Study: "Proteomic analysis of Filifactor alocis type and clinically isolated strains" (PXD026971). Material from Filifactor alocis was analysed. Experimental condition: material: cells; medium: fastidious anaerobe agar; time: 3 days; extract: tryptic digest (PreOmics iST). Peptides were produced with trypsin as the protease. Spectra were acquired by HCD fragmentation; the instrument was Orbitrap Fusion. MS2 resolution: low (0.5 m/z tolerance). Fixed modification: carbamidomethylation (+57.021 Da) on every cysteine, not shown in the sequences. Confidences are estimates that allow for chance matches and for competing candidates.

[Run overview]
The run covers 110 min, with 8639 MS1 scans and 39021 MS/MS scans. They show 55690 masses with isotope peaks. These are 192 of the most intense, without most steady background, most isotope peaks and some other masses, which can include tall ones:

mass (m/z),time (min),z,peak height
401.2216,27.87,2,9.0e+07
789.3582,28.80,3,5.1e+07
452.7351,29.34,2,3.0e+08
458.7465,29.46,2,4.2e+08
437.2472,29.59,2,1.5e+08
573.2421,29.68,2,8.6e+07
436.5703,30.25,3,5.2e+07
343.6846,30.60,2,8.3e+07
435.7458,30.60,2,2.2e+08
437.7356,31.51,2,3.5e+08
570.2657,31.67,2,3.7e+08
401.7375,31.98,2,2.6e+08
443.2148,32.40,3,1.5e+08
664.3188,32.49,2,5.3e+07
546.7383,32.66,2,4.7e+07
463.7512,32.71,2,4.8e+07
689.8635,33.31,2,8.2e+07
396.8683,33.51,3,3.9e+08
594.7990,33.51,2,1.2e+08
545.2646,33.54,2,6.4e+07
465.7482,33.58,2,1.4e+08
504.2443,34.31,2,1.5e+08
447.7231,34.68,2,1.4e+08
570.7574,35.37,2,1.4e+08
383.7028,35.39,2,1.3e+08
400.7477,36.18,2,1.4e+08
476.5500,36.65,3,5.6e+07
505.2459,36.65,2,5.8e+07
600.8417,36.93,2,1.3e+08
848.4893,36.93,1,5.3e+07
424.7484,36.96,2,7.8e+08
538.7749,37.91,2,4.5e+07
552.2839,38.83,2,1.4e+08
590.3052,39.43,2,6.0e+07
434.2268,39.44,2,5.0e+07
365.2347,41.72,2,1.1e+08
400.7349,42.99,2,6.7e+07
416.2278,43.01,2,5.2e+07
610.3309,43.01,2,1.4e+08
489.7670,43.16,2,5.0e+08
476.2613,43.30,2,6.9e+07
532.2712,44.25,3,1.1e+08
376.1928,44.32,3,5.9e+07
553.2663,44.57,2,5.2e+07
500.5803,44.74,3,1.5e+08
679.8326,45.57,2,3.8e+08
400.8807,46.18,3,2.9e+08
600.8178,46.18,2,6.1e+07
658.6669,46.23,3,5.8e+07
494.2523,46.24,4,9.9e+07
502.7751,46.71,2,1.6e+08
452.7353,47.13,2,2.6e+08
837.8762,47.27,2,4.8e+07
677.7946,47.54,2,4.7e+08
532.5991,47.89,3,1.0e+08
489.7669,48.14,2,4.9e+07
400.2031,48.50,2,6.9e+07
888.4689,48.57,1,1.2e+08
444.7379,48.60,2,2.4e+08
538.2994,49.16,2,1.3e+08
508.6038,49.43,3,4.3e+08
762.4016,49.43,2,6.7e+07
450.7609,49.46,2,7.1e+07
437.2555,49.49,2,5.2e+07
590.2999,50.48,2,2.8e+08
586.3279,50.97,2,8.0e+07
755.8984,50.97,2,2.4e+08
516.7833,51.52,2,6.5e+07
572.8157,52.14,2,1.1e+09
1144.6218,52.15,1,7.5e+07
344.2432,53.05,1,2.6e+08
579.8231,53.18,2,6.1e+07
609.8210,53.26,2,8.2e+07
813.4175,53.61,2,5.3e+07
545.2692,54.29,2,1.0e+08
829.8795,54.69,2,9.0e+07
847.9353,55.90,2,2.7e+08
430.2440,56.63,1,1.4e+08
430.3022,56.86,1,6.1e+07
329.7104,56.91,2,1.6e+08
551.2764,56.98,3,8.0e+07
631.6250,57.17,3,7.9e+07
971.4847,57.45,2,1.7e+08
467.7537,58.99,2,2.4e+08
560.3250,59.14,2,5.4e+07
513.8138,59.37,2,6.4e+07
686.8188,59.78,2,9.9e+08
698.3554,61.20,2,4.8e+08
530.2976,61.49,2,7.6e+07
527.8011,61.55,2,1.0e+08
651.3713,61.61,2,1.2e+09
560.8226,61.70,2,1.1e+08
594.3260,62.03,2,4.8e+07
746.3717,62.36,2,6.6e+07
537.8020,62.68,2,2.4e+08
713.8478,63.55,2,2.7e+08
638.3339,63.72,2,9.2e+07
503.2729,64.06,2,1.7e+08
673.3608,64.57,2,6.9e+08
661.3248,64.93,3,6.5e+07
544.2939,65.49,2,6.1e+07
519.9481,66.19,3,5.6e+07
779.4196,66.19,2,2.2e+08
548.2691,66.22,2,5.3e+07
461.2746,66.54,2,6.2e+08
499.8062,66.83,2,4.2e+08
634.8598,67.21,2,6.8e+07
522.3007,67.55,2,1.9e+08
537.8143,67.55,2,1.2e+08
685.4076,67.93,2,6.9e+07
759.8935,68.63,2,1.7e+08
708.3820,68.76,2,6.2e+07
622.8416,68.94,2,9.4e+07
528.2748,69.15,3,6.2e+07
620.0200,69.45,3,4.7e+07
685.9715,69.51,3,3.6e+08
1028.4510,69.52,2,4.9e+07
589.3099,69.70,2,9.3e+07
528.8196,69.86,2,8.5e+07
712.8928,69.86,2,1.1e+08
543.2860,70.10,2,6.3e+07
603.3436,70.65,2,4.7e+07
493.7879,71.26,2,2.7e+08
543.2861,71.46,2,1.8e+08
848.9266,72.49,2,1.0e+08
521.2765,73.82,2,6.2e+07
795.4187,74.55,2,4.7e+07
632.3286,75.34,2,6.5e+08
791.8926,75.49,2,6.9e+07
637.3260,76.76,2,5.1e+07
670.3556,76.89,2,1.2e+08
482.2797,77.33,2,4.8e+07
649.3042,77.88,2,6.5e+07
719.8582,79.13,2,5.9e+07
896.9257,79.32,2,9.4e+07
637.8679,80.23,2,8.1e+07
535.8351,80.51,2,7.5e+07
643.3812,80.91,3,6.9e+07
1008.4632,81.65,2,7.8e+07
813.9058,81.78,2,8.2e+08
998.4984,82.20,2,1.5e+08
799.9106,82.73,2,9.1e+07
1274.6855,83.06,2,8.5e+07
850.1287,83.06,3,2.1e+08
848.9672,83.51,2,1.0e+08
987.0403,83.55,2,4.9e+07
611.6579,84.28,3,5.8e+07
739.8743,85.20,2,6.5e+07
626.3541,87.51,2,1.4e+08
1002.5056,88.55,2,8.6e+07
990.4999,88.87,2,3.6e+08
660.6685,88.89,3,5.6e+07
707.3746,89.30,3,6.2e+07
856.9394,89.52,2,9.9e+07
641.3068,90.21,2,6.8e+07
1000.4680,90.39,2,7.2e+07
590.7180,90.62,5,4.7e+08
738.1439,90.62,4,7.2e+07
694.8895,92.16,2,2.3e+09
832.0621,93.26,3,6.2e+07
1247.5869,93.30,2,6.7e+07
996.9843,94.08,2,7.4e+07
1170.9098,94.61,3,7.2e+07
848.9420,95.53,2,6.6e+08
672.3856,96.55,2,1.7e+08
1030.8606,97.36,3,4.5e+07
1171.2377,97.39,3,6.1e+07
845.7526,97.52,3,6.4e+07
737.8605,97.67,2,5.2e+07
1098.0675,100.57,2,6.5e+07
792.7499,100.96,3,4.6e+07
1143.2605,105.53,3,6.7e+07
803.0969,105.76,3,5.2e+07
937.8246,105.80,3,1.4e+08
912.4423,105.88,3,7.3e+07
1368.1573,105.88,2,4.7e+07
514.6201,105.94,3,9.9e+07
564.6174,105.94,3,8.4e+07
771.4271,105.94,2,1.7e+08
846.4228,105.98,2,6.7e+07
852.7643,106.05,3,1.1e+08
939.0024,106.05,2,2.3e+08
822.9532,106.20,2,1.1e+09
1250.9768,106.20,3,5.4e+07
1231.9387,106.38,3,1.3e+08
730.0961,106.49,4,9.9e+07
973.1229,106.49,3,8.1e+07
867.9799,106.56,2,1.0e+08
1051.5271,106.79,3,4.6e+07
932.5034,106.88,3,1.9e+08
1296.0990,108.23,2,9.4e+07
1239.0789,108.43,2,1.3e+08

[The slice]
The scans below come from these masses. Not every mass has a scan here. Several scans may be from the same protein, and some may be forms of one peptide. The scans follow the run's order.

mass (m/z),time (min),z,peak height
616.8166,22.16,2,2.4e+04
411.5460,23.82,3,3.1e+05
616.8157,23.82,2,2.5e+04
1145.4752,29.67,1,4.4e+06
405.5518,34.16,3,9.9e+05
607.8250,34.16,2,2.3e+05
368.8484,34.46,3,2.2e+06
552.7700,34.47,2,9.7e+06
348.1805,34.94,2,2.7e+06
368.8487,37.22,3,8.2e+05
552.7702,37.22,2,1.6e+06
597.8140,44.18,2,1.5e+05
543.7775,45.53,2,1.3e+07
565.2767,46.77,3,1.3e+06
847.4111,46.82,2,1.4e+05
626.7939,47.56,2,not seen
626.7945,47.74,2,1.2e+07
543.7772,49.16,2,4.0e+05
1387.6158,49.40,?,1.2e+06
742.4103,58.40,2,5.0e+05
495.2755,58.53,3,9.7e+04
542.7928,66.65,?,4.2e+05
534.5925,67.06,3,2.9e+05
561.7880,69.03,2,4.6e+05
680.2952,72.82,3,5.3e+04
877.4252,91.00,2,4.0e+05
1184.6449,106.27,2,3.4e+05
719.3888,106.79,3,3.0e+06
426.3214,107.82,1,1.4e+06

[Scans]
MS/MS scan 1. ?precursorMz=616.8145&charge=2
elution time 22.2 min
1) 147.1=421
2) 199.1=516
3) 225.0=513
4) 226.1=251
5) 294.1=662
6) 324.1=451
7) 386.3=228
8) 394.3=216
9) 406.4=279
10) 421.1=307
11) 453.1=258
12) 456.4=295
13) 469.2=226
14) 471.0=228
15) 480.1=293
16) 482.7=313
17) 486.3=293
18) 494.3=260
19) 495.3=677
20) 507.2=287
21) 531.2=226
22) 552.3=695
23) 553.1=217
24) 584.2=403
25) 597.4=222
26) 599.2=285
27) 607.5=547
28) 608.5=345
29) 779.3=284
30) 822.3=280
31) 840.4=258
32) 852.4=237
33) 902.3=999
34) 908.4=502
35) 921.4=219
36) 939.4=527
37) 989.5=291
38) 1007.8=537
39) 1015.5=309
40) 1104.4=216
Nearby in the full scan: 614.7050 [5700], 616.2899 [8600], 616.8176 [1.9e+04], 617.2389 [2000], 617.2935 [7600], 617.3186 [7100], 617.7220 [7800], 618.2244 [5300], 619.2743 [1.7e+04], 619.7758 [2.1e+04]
Marked peaks:
147.1: y1
294.1: y2
486.3: y9-H2O²⁺
495.3: y9²⁺
607.5: precursor-H2O²⁺
822.3: b8-H2O
840.4: b8
852.4: y8
921.4: b9-H2O
939.4: b9
989.5: y9
Peptide matches: {"KDHTDGSVVFK": 0.90}

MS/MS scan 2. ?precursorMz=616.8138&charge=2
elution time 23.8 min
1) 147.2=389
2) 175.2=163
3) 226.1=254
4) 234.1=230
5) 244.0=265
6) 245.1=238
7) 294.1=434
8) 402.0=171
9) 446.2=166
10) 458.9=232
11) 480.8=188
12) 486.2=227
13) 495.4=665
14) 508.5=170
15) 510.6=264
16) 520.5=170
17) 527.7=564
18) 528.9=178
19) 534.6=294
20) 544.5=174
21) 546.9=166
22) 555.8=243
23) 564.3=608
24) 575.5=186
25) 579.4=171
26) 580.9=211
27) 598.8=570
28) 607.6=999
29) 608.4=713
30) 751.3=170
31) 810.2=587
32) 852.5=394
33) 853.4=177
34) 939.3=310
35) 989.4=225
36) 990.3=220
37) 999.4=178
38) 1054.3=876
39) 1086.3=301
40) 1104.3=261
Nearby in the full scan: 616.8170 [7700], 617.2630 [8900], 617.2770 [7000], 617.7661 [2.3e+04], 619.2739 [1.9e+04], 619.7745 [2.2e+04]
The same precursor as scan 1, but 2 min later. Shared peaks include scan 1's b9, y1, y2, y8, y9 and y9²⁺.
Marked peaks:
147.2: y1
226.1: b2-H2O
244.0: b2
294.1: y2
486.2: y9-H2O²⁺
495.4: y9²⁺
579.4: y5
607.6: precursor-H2O²⁺
751.3: y7
852.5: y8
853.4: y8+i
939.3: b9
989.4: y9
1086.3: b10
1104.3: y10
Peptide matches: {"KDHTDGSVVFK": 0.90}

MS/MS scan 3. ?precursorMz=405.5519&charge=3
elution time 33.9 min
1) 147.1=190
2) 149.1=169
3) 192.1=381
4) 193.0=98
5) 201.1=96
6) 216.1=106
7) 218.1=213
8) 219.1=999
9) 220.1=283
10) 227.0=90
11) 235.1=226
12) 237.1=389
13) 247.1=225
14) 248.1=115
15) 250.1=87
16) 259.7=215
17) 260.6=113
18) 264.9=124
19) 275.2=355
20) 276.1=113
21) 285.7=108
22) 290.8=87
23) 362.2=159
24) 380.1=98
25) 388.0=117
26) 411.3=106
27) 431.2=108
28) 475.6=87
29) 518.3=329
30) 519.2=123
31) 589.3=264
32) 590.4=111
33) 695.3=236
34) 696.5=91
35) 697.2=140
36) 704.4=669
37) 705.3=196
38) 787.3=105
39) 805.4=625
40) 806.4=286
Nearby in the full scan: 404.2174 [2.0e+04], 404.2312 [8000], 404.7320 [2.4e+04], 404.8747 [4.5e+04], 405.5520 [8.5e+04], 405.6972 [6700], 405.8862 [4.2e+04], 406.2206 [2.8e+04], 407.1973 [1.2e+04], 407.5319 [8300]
Marked peaks:
147.1: y1
216.1: y4²⁺
219.1: a2
247.1: b2
259.7: y5²⁺
275.2: y2
431.2: y4
518.3: y5
519.2: y5+i
589.3: y6
590.4: y6+i
697.2: b6
704.4: y7
705.3: y7+i
805.4: y8
806.4: y8+i
Peptide matches: {"FVYTDASGVKK": 0.99}

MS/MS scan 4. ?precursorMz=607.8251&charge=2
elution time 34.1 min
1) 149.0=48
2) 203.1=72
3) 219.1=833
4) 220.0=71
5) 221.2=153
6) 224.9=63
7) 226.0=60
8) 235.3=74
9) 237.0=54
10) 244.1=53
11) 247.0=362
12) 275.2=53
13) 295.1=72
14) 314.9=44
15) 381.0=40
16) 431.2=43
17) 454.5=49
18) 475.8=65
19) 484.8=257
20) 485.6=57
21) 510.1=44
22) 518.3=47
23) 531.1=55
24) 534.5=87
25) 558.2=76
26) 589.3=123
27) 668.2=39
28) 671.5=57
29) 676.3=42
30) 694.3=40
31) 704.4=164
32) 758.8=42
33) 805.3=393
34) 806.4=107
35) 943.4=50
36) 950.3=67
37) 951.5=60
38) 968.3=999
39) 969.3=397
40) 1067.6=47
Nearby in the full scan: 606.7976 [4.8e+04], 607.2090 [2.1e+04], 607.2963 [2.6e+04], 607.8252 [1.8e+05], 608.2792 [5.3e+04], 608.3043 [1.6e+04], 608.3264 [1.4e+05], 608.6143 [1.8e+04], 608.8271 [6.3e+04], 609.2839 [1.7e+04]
The same neutral mass as scan 3, at another charge and at about the same time. Shared peaks include that scan's b2, y2, y4, y5, y6, y7 and y8.
Marked peaks:
219.1: a2
247.0: b2
275.2: y2
295.1: y6²⁺
431.2: y4
484.8: y9²⁺
518.3: y5
534.5: y10²⁺ or b10²⁺
589.3: y6
704.4: y7
805.3: y8
806.4: y8+i
950.3: y9-H2O
968.3: y9
969.3: y9+i
1067.6: y10
Peptide matches: {"FVYTDASGVKK": 0.99}

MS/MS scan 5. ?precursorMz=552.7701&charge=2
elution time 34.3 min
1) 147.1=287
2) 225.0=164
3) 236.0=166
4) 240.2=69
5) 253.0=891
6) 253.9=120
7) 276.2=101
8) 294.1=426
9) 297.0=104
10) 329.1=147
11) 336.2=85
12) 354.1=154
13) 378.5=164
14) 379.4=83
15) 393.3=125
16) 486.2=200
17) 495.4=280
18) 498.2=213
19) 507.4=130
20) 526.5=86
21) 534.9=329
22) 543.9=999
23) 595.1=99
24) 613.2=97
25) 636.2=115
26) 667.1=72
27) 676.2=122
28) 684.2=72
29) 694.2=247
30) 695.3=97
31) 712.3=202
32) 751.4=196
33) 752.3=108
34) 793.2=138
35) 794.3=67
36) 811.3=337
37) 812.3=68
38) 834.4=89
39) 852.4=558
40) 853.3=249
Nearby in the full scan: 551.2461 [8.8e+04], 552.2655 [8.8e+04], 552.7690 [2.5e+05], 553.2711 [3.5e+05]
Compared with scan 2, this peptide measures about 128.09 Da lighter. Shared peaks include scan 2's y1, y2, y7, y8 and y9²⁺. Shifted by that mass: scan 2's b9 to 811.3 (b8 here).
Marked peaks:
147.1: y1
225.0: a2
253.0: b2
276.2: y2-H2O
294.1: y2
336.2: b3-H2O
354.1: b3
393.3: y3
495.4: y9²⁺
543.9: precursor-H2O²⁺
595.1: b6-H2O
613.2: b6
636.2: y6
684.2: a7
694.2: b7-H2O
695.3: b7-H2O+i
712.3: b7
751.4: y7
752.3: y7+i
793.2: b8-H2O
794.3: b8-H2O+i
811.3: b8
812.3: b8+i
834.4: y8-H2O
852.4: y8
853.3: y8+i
Peptide matches: {"DHTDGSVVFK": 0.99}

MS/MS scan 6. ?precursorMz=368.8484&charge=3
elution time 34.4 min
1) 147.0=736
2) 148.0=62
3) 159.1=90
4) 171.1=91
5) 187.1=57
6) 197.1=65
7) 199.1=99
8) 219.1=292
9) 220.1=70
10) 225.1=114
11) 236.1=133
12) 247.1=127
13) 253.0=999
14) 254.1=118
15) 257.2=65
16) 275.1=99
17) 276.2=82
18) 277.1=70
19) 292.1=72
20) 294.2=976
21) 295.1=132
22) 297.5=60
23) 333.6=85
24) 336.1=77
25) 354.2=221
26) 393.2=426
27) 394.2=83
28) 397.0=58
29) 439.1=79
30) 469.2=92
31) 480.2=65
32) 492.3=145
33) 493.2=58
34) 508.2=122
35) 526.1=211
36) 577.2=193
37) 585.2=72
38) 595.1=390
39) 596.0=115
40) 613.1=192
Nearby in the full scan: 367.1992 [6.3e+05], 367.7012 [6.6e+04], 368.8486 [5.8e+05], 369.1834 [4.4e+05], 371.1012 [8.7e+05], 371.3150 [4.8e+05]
The same neutral mass as scan 5, in a different charge state and at about the same time. Recurring here: that scan's b2, b3, b6, y1, y2 and y3.
Marked peaks:
147.0: y1
197.1: y3²⁺
225.1: a2
253.0: b2
294.2: y2
336.1: b3-H2O
354.2: b3
393.2: y3
394.2: y3+i
469.2: b4
480.2: b9²⁺
492.3: y4
493.2: y4+i
526.1: b5
613.1: b6
Peptide matches: {"DHTDGSVVFK": 0.99}

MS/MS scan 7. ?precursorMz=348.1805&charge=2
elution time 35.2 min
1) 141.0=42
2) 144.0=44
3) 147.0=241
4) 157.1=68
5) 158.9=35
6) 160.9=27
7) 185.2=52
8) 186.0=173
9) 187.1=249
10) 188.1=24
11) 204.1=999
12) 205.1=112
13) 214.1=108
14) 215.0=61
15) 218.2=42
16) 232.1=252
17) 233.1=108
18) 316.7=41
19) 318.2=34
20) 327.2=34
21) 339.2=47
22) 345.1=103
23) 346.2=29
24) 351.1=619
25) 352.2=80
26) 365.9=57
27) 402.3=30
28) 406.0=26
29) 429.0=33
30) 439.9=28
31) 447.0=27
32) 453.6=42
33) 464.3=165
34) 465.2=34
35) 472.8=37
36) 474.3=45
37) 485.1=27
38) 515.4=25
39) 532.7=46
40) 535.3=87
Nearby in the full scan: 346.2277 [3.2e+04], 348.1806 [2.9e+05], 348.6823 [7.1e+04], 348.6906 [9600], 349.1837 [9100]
Marked peaks: -
Peptide matches: no peptide assigned

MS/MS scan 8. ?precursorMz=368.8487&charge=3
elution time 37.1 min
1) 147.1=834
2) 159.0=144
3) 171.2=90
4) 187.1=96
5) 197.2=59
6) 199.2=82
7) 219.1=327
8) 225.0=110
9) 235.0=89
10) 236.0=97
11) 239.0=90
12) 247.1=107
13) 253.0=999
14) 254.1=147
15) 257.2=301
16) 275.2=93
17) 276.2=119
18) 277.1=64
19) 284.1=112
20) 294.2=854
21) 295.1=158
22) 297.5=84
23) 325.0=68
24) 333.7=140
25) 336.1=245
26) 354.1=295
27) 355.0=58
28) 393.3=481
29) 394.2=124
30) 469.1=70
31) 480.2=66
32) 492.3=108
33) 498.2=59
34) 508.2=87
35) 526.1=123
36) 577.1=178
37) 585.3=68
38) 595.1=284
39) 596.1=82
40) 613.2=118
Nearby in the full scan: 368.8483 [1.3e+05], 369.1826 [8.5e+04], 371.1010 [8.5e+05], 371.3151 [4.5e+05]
The same precursor as scan 6, but 3 min later. The peaks in common include scan 6's b5, b6, b9²⁺, y1, y2, y3, y3²⁺ and y4.
Marked peaks:
147.1: y1
197.2: y3²⁺
225.0: a2
235.0: b2-H2O or b4²⁺
253.0: b2
276.2: y2-H2O
294.2: y2
336.1: b3-H2O
354.1: b3
355.0: b3+i
393.3: y3
394.2: y3+i
469.1: b4
480.2: b9²⁺
492.3: y4
526.1: b5
595.1: b6-H2O
596.1: b6-H2O+i
613.2: b6
Peptide matches: {"DHTDGSVVFK": 0.99}

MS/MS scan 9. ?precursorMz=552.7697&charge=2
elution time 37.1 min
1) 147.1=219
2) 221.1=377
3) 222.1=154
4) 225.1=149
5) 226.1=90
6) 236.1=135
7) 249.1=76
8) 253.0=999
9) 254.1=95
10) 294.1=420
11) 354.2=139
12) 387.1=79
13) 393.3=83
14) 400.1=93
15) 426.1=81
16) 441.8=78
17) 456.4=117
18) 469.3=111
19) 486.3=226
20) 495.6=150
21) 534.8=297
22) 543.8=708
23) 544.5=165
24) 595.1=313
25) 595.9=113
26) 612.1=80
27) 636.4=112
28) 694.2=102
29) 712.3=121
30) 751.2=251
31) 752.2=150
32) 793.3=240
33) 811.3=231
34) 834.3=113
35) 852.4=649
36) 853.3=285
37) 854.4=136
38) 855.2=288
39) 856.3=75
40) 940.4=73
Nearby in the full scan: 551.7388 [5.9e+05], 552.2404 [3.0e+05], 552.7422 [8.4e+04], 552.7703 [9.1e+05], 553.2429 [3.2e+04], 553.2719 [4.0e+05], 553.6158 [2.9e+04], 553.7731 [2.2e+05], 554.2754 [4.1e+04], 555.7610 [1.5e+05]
The same neutral mass as scan 8, at another charge and at about the same time. Recurring here: that scan's b2, b3, y1, y2 and y3.
Marked peaks:
147.1: y1
225.1: a2
236.1: b2-NH3
253.0: b2
294.1: y2
354.2: b3
393.3: y3
543.8: precursor-H2O²⁺
595.1: b6-H2O
636.4: y6
694.2: b7-H2O
712.3: b7
751.2: y7
752.2: y7+i
793.3: b8-H2O
811.3: b8
852.4: y8
853.3: y8+i
940.4: b9-H2O
Peptide matches: {"DHTDGSVVFK": 0.99}

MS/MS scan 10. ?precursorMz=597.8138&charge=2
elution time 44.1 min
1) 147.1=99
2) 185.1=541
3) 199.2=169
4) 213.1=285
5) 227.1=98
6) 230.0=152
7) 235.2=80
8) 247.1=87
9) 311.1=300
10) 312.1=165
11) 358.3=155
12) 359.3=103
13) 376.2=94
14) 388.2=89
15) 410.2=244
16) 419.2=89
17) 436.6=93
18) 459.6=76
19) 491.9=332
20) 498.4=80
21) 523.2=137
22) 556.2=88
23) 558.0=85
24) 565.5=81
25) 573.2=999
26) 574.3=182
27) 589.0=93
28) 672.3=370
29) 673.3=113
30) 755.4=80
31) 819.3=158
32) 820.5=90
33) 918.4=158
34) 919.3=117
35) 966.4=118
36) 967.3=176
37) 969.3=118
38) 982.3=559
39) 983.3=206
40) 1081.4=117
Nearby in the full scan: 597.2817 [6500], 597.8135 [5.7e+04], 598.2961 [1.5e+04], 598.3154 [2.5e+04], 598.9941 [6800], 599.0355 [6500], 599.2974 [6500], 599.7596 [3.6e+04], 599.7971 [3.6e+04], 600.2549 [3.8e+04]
Marked peaks:
147.1: y1
185.1: a2
213.1: b2
376.2: b3
410.2: y8²⁺
419.2: y4
491.9: y9²⁺
523.2: b4
556.2: y6-NH3
573.2: y6
574.3: y6+i
589.0: precursor-H2O²⁺
672.3: y7
673.3: y7+i
819.3: y8
982.3: y9
983.3: y9+i
1081.4: y10
Peptide matches: {"IVYM(ox)VPGNASK": 0.99}

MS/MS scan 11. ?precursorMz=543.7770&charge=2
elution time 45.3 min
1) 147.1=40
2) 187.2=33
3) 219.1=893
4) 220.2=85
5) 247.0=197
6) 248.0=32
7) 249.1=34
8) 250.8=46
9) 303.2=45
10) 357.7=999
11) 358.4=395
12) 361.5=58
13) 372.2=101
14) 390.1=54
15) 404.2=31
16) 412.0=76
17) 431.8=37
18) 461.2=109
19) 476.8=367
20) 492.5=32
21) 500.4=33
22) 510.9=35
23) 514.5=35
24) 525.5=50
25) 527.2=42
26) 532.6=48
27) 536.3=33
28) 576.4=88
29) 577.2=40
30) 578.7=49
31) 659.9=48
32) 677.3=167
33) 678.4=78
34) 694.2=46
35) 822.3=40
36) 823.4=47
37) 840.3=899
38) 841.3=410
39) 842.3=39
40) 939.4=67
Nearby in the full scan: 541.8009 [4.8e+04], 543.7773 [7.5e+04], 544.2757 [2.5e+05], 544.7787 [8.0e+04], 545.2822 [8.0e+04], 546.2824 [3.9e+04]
Against scan 3, the neutral mass is about 128.09 Da lighter. Shared peaks include scan 3's b2 and y1. Shifted by that mass: scan 3's y4 to 303.2 (y3 here), y5 to 390.1 (y4 here), y6 to 461.2 (y5 here), y7 to 576.4 (y6 here), y8 to 677.3 (y7 here).
Marked peaks:
147.1: y1
219.1: a2
247.0: b2
303.2: y3
372.2: y4-H2O
390.1: y4
461.2: y5
576.4: y6
577.2: y6+i
677.3: y7
678.4: y7+i
822.3: y8-H2O
840.3: y8
939.4: y9
Peptide matches: {"FVYTDASGVK": 0.99}

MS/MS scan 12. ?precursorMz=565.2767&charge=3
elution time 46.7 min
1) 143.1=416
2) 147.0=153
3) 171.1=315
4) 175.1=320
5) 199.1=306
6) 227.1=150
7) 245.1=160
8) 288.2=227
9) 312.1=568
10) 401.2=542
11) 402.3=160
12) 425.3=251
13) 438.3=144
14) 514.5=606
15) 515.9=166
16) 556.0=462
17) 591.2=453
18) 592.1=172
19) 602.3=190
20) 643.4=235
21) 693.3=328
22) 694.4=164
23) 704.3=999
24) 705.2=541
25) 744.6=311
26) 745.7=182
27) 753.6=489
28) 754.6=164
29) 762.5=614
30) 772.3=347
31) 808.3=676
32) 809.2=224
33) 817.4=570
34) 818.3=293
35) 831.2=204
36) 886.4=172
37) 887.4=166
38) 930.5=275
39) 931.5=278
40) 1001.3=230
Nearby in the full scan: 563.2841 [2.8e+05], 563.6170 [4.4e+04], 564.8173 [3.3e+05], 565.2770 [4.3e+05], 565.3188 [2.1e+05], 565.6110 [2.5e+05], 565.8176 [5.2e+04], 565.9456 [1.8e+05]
Marked peaks:
143.1: a2
171.1: b2
175.1: y1
288.2: y2
401.2: y3
402.3: y3+i
643.4: b6
693.3: y5
694.4: y5+i
704.3: b12²⁺
762.5: y12²⁺
772.3: b7
808.3: y6
809.2: y6+i
886.4: b8
1001.3: b9
Peptide matches: {"GIDRSNENDEYLIR": 0.99}

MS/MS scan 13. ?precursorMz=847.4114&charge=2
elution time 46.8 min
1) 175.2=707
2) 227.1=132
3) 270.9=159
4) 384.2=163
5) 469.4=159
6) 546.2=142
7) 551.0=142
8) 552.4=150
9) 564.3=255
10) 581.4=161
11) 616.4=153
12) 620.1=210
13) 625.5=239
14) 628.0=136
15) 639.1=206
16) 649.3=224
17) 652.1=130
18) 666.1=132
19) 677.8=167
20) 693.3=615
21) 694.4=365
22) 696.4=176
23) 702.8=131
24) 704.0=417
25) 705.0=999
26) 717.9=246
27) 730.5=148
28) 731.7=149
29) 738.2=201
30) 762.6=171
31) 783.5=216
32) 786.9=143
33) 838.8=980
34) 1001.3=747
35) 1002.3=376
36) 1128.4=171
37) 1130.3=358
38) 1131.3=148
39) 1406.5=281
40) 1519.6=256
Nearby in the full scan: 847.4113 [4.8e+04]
Same neutral mass as scan 12, in a different charge state and at about the same time. The peaks in common include scan 12's b9, y1, y5 and y12²⁺.
Marked peaks:
175.2: y1
384.2: y3-NH3
546.2: y4-H2O
564.3: y4
693.3: y5
694.4: y5+i
705.0: y11²⁺
762.6: y12²⁺
838.8: precursor-H2O²⁺
1001.3: b9
1002.3: b9+i
1130.3: b10
1131.3: b10+i
1406.5: b12
1519.6: b13
Peptide matches: {"GIDRSNENDEYLIR": 0.90}

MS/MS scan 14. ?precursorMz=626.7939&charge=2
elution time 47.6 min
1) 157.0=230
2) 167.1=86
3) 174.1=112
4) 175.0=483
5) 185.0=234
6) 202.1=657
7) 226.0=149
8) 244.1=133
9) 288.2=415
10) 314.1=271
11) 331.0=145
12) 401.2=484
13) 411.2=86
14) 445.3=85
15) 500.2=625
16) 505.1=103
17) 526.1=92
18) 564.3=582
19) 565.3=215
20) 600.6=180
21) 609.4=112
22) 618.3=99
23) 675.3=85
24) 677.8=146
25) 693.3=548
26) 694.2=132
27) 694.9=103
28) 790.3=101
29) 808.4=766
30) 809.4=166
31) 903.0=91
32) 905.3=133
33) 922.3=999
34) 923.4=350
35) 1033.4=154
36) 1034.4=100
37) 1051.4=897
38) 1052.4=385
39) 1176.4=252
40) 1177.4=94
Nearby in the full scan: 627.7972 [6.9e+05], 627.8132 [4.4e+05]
Relative to scan 13, the neutral mass is about 441.23 Da lighter. The peaks in common include scan 13's y1, y4 and y5.
Marked peaks:
157.0: y1-H2O
174.1: a2
175.0: y1
185.0: b2-NH3
202.1: b2
288.2: y2
314.1: b3-NH3
331.0: b3
401.2: y3
526.1: y8²⁺
564.3: y4
565.3: y4+i
675.3: y5-H2O
693.3: y5
694.2: y5+i
790.3: y6-H2O
808.4: y6
809.4: y6+i
905.3: y7-NH3
922.3: y7
923.4: y7+i
1033.4: y8-H2O
1051.4: y8
1052.4: y8+i
Peptide matches: {"SNENDEYLIR": 0.99}

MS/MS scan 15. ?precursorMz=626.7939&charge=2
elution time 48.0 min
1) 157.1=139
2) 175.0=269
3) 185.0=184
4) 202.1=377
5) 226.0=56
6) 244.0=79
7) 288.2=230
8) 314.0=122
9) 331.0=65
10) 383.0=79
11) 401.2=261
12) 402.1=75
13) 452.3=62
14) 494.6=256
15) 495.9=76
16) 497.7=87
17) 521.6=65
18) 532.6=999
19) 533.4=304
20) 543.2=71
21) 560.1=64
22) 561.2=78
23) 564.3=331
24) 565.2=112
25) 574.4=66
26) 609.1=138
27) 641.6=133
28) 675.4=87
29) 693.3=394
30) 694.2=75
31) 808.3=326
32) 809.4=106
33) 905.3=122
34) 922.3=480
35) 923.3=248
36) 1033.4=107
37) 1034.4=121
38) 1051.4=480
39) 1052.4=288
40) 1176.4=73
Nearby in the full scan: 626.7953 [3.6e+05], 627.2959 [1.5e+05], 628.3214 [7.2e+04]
Same precursor as scan 14 and at about the same time. Shared peaks include that scan's y1, y2, y3, y4, y5, y6, y7 and y8.
Marked peaks:
157.1: y1-H2O
175.0: y1
185.0: b2-NH3
202.1: b2
288.2: y2
314.0: b3-NH3
331.0: b3
401.2: y3
402.1: y3+i
560.1: b5
564.3: y4
565.2: y4+i
574.4: y9-H2O²⁺
675.4: y5-H2O
693.3: y5
694.2: y5+i
808.3: y6
809.4: y6+i
905.3: y7-NH3
922.3: y7
923.3: y7+i
1033.4: y8-H2O
1034.4: y8-NH3
1051.4: y8
1052.4: y8+i
Peptide matches: {"SNENDEYLIR": 0.99}

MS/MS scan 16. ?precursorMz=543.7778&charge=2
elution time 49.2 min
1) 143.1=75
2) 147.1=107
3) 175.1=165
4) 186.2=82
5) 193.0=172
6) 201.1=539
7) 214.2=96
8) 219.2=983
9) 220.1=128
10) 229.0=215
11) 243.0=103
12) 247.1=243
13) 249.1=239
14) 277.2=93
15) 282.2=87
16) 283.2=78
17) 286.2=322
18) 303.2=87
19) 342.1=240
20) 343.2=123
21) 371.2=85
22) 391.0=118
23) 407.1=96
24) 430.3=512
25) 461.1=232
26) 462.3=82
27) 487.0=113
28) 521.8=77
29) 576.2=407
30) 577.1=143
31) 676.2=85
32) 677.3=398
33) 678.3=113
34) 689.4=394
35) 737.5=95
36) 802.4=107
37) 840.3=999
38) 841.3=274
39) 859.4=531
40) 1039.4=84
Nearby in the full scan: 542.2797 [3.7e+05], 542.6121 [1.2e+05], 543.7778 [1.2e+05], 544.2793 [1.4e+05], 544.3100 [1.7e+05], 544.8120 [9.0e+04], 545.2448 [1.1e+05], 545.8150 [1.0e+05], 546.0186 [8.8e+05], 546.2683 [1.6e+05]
Same precursor as scan 11, but 4 min later. The peaks in common include scan 11's b2, y1, y3, y5, y6, y7 and y8.
Marked peaks:
147.1: y1
219.2: a2
229.0: b2-H2O or y2-NH3
247.1: b2
286.2: y3-NH3
303.2: y3
461.1: y5
462.3: y5+i
576.2: y6
577.1: y6+i
677.3: y7
678.3: y7+i
840.3: y8
841.3: b8
Peptide matches: {"FVYTDASGVK": 0.99}

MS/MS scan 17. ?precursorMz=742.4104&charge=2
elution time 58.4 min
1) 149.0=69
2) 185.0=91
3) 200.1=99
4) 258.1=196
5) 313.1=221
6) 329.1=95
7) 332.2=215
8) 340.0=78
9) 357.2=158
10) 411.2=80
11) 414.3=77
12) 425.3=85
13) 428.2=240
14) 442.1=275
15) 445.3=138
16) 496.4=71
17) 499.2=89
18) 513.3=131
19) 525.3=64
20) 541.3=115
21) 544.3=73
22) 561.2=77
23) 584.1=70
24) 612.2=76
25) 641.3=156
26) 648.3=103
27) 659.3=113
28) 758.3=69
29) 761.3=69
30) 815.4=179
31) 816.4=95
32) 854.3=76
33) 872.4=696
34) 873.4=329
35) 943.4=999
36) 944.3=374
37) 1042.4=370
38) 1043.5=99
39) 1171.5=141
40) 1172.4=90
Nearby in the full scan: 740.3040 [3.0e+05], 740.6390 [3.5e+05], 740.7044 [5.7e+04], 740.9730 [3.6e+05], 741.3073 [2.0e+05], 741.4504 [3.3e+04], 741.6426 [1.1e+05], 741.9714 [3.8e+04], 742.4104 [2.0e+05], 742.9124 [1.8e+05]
Marked peaks:
185.0: b2
258.1: y2-NH3
313.1: b3
332.2: y3
414.3: a4
442.1: b4
445.3: y4
541.3: b5
544.3: y5
584.1: a6
612.2: b6
659.3: y6
758.3: y7
815.4: y8
816.4: y8+i
854.3: y9-H2O
872.4: y9
873.4: y9+i
943.4: y10
944.3: y10+i
1042.4: y11
1043.5: y11+i
1171.5: y12
1172.4: y12+i
Peptide matches: {"LAQEVAGGVDVIGQK": 0.99}

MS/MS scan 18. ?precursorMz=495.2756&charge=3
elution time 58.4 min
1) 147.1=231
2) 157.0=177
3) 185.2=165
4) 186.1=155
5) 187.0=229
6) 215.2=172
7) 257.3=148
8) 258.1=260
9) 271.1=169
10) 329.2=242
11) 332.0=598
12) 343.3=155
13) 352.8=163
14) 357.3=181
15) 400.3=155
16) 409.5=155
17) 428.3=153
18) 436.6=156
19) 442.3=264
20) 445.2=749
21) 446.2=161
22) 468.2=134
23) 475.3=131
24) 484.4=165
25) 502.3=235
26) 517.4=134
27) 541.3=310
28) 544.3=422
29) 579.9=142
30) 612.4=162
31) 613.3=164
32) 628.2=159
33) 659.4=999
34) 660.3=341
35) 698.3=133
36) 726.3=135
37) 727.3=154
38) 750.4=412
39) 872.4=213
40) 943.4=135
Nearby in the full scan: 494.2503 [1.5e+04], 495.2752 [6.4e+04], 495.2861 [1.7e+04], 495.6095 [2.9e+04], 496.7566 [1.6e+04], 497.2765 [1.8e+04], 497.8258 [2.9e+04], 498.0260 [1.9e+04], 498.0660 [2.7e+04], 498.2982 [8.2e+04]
Same neutral mass as scan 17, at another charge and at about the same time. The peaks in common include scan 17's b5, b6, y3, y4, y5, y6, y9 and y10.
Marked peaks:
147.1: y1
157.0: a2 or b3²⁺
185.2: b2
332.0: y3
436.6: y9²⁺
442.3: b4
445.2: y4
446.2: y4+i
541.3: b5
544.3: y5
612.4: b6
659.4: y6
660.3: y6+i
726.3: b8
872.4: y9
943.4: y10
Peptide matches: {"LAQEVAGGVDVIGQK": 0.99}

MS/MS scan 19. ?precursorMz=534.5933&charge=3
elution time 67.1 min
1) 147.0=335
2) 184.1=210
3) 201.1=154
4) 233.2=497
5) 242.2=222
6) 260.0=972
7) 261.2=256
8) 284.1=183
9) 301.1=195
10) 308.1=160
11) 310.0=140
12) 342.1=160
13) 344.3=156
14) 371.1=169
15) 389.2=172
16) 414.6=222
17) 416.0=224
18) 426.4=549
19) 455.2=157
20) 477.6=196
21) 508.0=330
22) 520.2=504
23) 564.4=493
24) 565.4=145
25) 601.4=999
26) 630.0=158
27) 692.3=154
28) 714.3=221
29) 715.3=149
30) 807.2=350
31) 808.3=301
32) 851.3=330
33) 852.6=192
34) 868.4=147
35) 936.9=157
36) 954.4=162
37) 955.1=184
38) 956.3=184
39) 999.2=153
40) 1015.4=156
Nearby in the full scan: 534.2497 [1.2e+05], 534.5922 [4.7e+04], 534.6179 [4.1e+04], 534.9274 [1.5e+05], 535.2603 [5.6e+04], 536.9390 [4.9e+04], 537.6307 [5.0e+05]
Marked peaks:
147.0: y1
242.2: y2-H2O
260.0: y2
301.1: y5²⁺
426.4: y7²⁺
508.0: y8²⁺
564.4: y9²⁺
601.4: y5
630.0: y10²⁺
714.3: y6
851.3: y7
Peptide matches: {"NNDMLYHLPEDLK": 0.99}

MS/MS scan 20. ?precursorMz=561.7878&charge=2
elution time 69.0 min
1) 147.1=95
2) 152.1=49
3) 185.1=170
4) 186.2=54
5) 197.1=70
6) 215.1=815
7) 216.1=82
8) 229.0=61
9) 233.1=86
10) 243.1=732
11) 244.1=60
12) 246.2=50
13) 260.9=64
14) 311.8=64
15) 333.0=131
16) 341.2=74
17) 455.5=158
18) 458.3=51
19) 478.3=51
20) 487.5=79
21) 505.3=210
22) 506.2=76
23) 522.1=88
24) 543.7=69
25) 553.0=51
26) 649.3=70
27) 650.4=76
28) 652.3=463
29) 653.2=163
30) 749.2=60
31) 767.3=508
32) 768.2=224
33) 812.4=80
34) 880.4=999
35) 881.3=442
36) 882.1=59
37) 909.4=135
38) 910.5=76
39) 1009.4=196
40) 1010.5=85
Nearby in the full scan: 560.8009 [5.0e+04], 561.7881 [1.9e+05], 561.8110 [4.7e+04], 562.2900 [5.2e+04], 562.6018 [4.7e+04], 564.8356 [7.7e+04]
Marked peaks:
147.1: y1
215.1: a2
243.1: b2
246.2: y2
333.0: y3
505.3: y5 or y9²⁺
652.3: y6
653.2: y6+i
749.2: y7-H2O
767.3: y7
768.2: y7+i
880.4: y8
881.3: y8+i
1009.4: y9
1010.5: y9+i
Peptide matches: {"LEIDFGDSVK": 0.99}

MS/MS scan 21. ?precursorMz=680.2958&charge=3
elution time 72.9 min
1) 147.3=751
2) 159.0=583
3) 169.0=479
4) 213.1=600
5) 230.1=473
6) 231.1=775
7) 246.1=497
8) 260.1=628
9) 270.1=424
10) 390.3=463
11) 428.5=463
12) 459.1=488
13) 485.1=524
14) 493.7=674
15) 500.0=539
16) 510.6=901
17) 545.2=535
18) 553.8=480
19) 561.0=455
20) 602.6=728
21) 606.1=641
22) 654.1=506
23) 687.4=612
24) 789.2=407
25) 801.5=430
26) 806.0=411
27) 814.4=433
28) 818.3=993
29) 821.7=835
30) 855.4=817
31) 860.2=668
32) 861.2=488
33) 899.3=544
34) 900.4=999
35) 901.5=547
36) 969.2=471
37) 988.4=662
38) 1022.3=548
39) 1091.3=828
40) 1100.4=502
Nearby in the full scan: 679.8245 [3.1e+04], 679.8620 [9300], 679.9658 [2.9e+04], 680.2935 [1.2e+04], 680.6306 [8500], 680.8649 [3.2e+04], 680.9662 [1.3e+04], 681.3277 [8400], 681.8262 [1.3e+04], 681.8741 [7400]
Marked peaks: -
Peptide matches: unknown

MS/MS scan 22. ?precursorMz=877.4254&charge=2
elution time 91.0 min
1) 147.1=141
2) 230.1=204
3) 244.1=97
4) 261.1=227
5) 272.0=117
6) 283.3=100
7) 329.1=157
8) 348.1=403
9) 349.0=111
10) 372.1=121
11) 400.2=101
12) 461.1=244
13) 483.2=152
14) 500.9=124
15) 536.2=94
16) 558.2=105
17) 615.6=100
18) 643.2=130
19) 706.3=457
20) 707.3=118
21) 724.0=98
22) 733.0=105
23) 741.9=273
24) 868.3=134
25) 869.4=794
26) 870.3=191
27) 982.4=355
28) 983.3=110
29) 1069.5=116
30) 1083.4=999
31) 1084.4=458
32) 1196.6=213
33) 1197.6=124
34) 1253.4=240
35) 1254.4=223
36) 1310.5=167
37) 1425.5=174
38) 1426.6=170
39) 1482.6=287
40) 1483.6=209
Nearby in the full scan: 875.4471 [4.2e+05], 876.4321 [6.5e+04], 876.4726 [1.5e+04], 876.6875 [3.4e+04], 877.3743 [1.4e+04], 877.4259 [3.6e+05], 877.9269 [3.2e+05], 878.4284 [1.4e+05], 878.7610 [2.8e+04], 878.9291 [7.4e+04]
Marked peaks:
147.1: y1
244.1: a3 or y2-NH3
261.1: y2
272.0: b3
329.1: b4
348.1: y3
461.1: y4
483.2: b6-H2O
500.9: b6
558.2: b7
643.2: a8
706.3: y6
707.3: y6+i
733.0: y14-H2O²⁺
741.9: y14²⁺
869.4: y7
870.3: y7+i
982.4: y8
983.3: y8+i
1083.4: y9
1084.4: y9+i
1196.6: y10
1197.6: y10+i
1253.4: y11
1254.4: y11+i
1310.5: y12
1425.5: y13
1426.6: y13+i
1482.6: y14
1483.6: y14+i
Peptide matches: {"GDVGN(deam)GGLTLYNMLSNK": 0.98}

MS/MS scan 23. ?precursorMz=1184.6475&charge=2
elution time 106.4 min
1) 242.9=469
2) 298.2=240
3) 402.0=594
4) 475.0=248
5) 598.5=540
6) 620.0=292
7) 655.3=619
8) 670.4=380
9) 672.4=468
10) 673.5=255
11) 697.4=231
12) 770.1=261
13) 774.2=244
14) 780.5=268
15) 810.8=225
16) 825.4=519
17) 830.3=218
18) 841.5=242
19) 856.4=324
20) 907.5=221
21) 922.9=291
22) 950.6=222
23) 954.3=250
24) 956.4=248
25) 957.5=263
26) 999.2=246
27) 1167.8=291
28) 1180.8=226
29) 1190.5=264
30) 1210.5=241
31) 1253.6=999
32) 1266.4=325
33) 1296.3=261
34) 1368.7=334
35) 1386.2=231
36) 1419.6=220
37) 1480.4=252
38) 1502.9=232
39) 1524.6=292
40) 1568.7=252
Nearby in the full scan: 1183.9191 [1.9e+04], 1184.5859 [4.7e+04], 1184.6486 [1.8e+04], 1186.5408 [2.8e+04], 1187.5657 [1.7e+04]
Marked peaks: -
Peptide matches: no reliable match

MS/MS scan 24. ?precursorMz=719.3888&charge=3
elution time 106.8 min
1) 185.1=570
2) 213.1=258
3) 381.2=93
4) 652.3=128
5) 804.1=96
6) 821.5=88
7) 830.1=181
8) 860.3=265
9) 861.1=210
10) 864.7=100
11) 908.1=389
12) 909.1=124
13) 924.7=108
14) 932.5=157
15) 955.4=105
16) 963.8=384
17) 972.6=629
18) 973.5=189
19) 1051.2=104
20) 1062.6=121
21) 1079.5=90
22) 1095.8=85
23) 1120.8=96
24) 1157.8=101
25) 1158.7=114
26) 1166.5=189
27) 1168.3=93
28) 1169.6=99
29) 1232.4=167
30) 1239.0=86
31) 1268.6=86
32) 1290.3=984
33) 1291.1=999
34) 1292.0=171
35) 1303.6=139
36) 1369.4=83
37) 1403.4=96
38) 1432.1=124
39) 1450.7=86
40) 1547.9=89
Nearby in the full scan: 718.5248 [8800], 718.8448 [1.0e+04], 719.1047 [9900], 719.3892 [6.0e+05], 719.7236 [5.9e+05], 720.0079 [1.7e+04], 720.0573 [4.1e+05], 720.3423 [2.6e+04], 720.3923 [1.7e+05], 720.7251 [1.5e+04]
Marked peaks:
185.1: a2
213.1: b2
381.2: y3
652.3: y11²⁺
830.1: y14²⁺
908.1: y16²⁺
972.6: y17²⁺
1062.6: y9-NH3
1079.5: y9
1166.5: y10
1303.6: y11
1547.9: b14
Peptide matches: {"VIEGVEILHSIEEVLDYAK": 0.90}

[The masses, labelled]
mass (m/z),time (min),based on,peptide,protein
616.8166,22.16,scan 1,KDHTDGSVVFK,Copper amine oxidase domain protein (D6GTV6)
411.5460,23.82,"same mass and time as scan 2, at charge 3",KDHTDGSVVFK,Copper amine oxidase domain protein (D6GTV6)
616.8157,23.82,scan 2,KDHTDGSVVFK,Copper amine oxidase domain protein (D6GTV6)
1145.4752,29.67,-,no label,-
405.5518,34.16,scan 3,FVYTDASGVKK,Copper amine oxidase domain protein (D6GTV6)
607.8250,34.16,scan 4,FVYTDASGVKK,Copper amine oxidase domain protein (D6GTV6)
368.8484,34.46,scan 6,DHTDGSVVFK,Copper amine oxidase domain protein (D6GTV6)
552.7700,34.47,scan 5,DHTDGSVVFK,Copper amine oxidase domain protein (D6GTV6)
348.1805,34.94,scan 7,no label,-
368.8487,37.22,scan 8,DHTDGSVVFK,Copper amine oxidase domain protein (D6GTV6)
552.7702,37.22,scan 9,DHTDGSVVFK,Copper amine oxidase domain protein (D6GTV6)
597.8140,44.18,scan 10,IVYM(ox)VPGNASK,"Efflux ABC transporter, permease protein (D6GTX4)"
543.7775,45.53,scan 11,FVYTDASGVK,Copper amine oxidase domain protein (D6GTV6)
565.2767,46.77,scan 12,GIDRSNENDEYLIR,Copper amine oxidase domain protein (D6GTV6)
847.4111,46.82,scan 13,GIDRSNENDEYLIR,Copper amine oxidase domain protein (D6GTV6)
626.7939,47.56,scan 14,SNENDEYLIR,Copper amine oxidase domain protein (D6GTV6)
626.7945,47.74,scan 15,SNENDEYLIR,Copper amine oxidase domain protein (D6GTV6)
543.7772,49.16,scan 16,FVYTDASGVK,Copper amine oxidase domain protein (D6GTV6)
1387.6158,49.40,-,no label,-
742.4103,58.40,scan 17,LAQEVAGGVDVIGQK,"Efflux ABC transporter, permease protein (D6GTX4)"
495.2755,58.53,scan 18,LAQEVAGGVDVIGQK,"Efflux ABC transporter, permease protein (D6GTX4)"
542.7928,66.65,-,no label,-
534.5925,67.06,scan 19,NNDMLYHLPEDLK,folA
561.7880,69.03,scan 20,LEIDFGDSVK,"Efflux ABC transporter, permease protein (D6GTX4)"
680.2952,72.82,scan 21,no label,-
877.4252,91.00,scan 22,GDVGN(deam)GGLTLYNMLSNK,Copper amine oxidase domain protein (D6GTV6)
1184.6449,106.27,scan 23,no label,-
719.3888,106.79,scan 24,VIEGVEILHSIEEVLDYAK,folA
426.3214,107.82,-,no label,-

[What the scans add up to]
- Scans 1, 2, 3, 4, 5, 6, 8, 9, 11, 12, 13, 14, 15, 16 and 22: 7 peptides of Copper amine oxidase domain protein (HMPREF0389_01545, D6GTV6). These scans cover residues 210-262 of its 272 residues.
- Scans 10, 17, 18 and 20: 3 peptides of Efflux ABC transporter, permease protein (HMPREF0389_01564, D6GTX4). These scans cover residues 94-104 and 159-183 of its 409 residues.
- Scans 19 and 24: 2 peptides of Dihydrofolate reductase (folA, D6GQY5). These scans cover residues 20-32 and 72-90 of its 167 residues.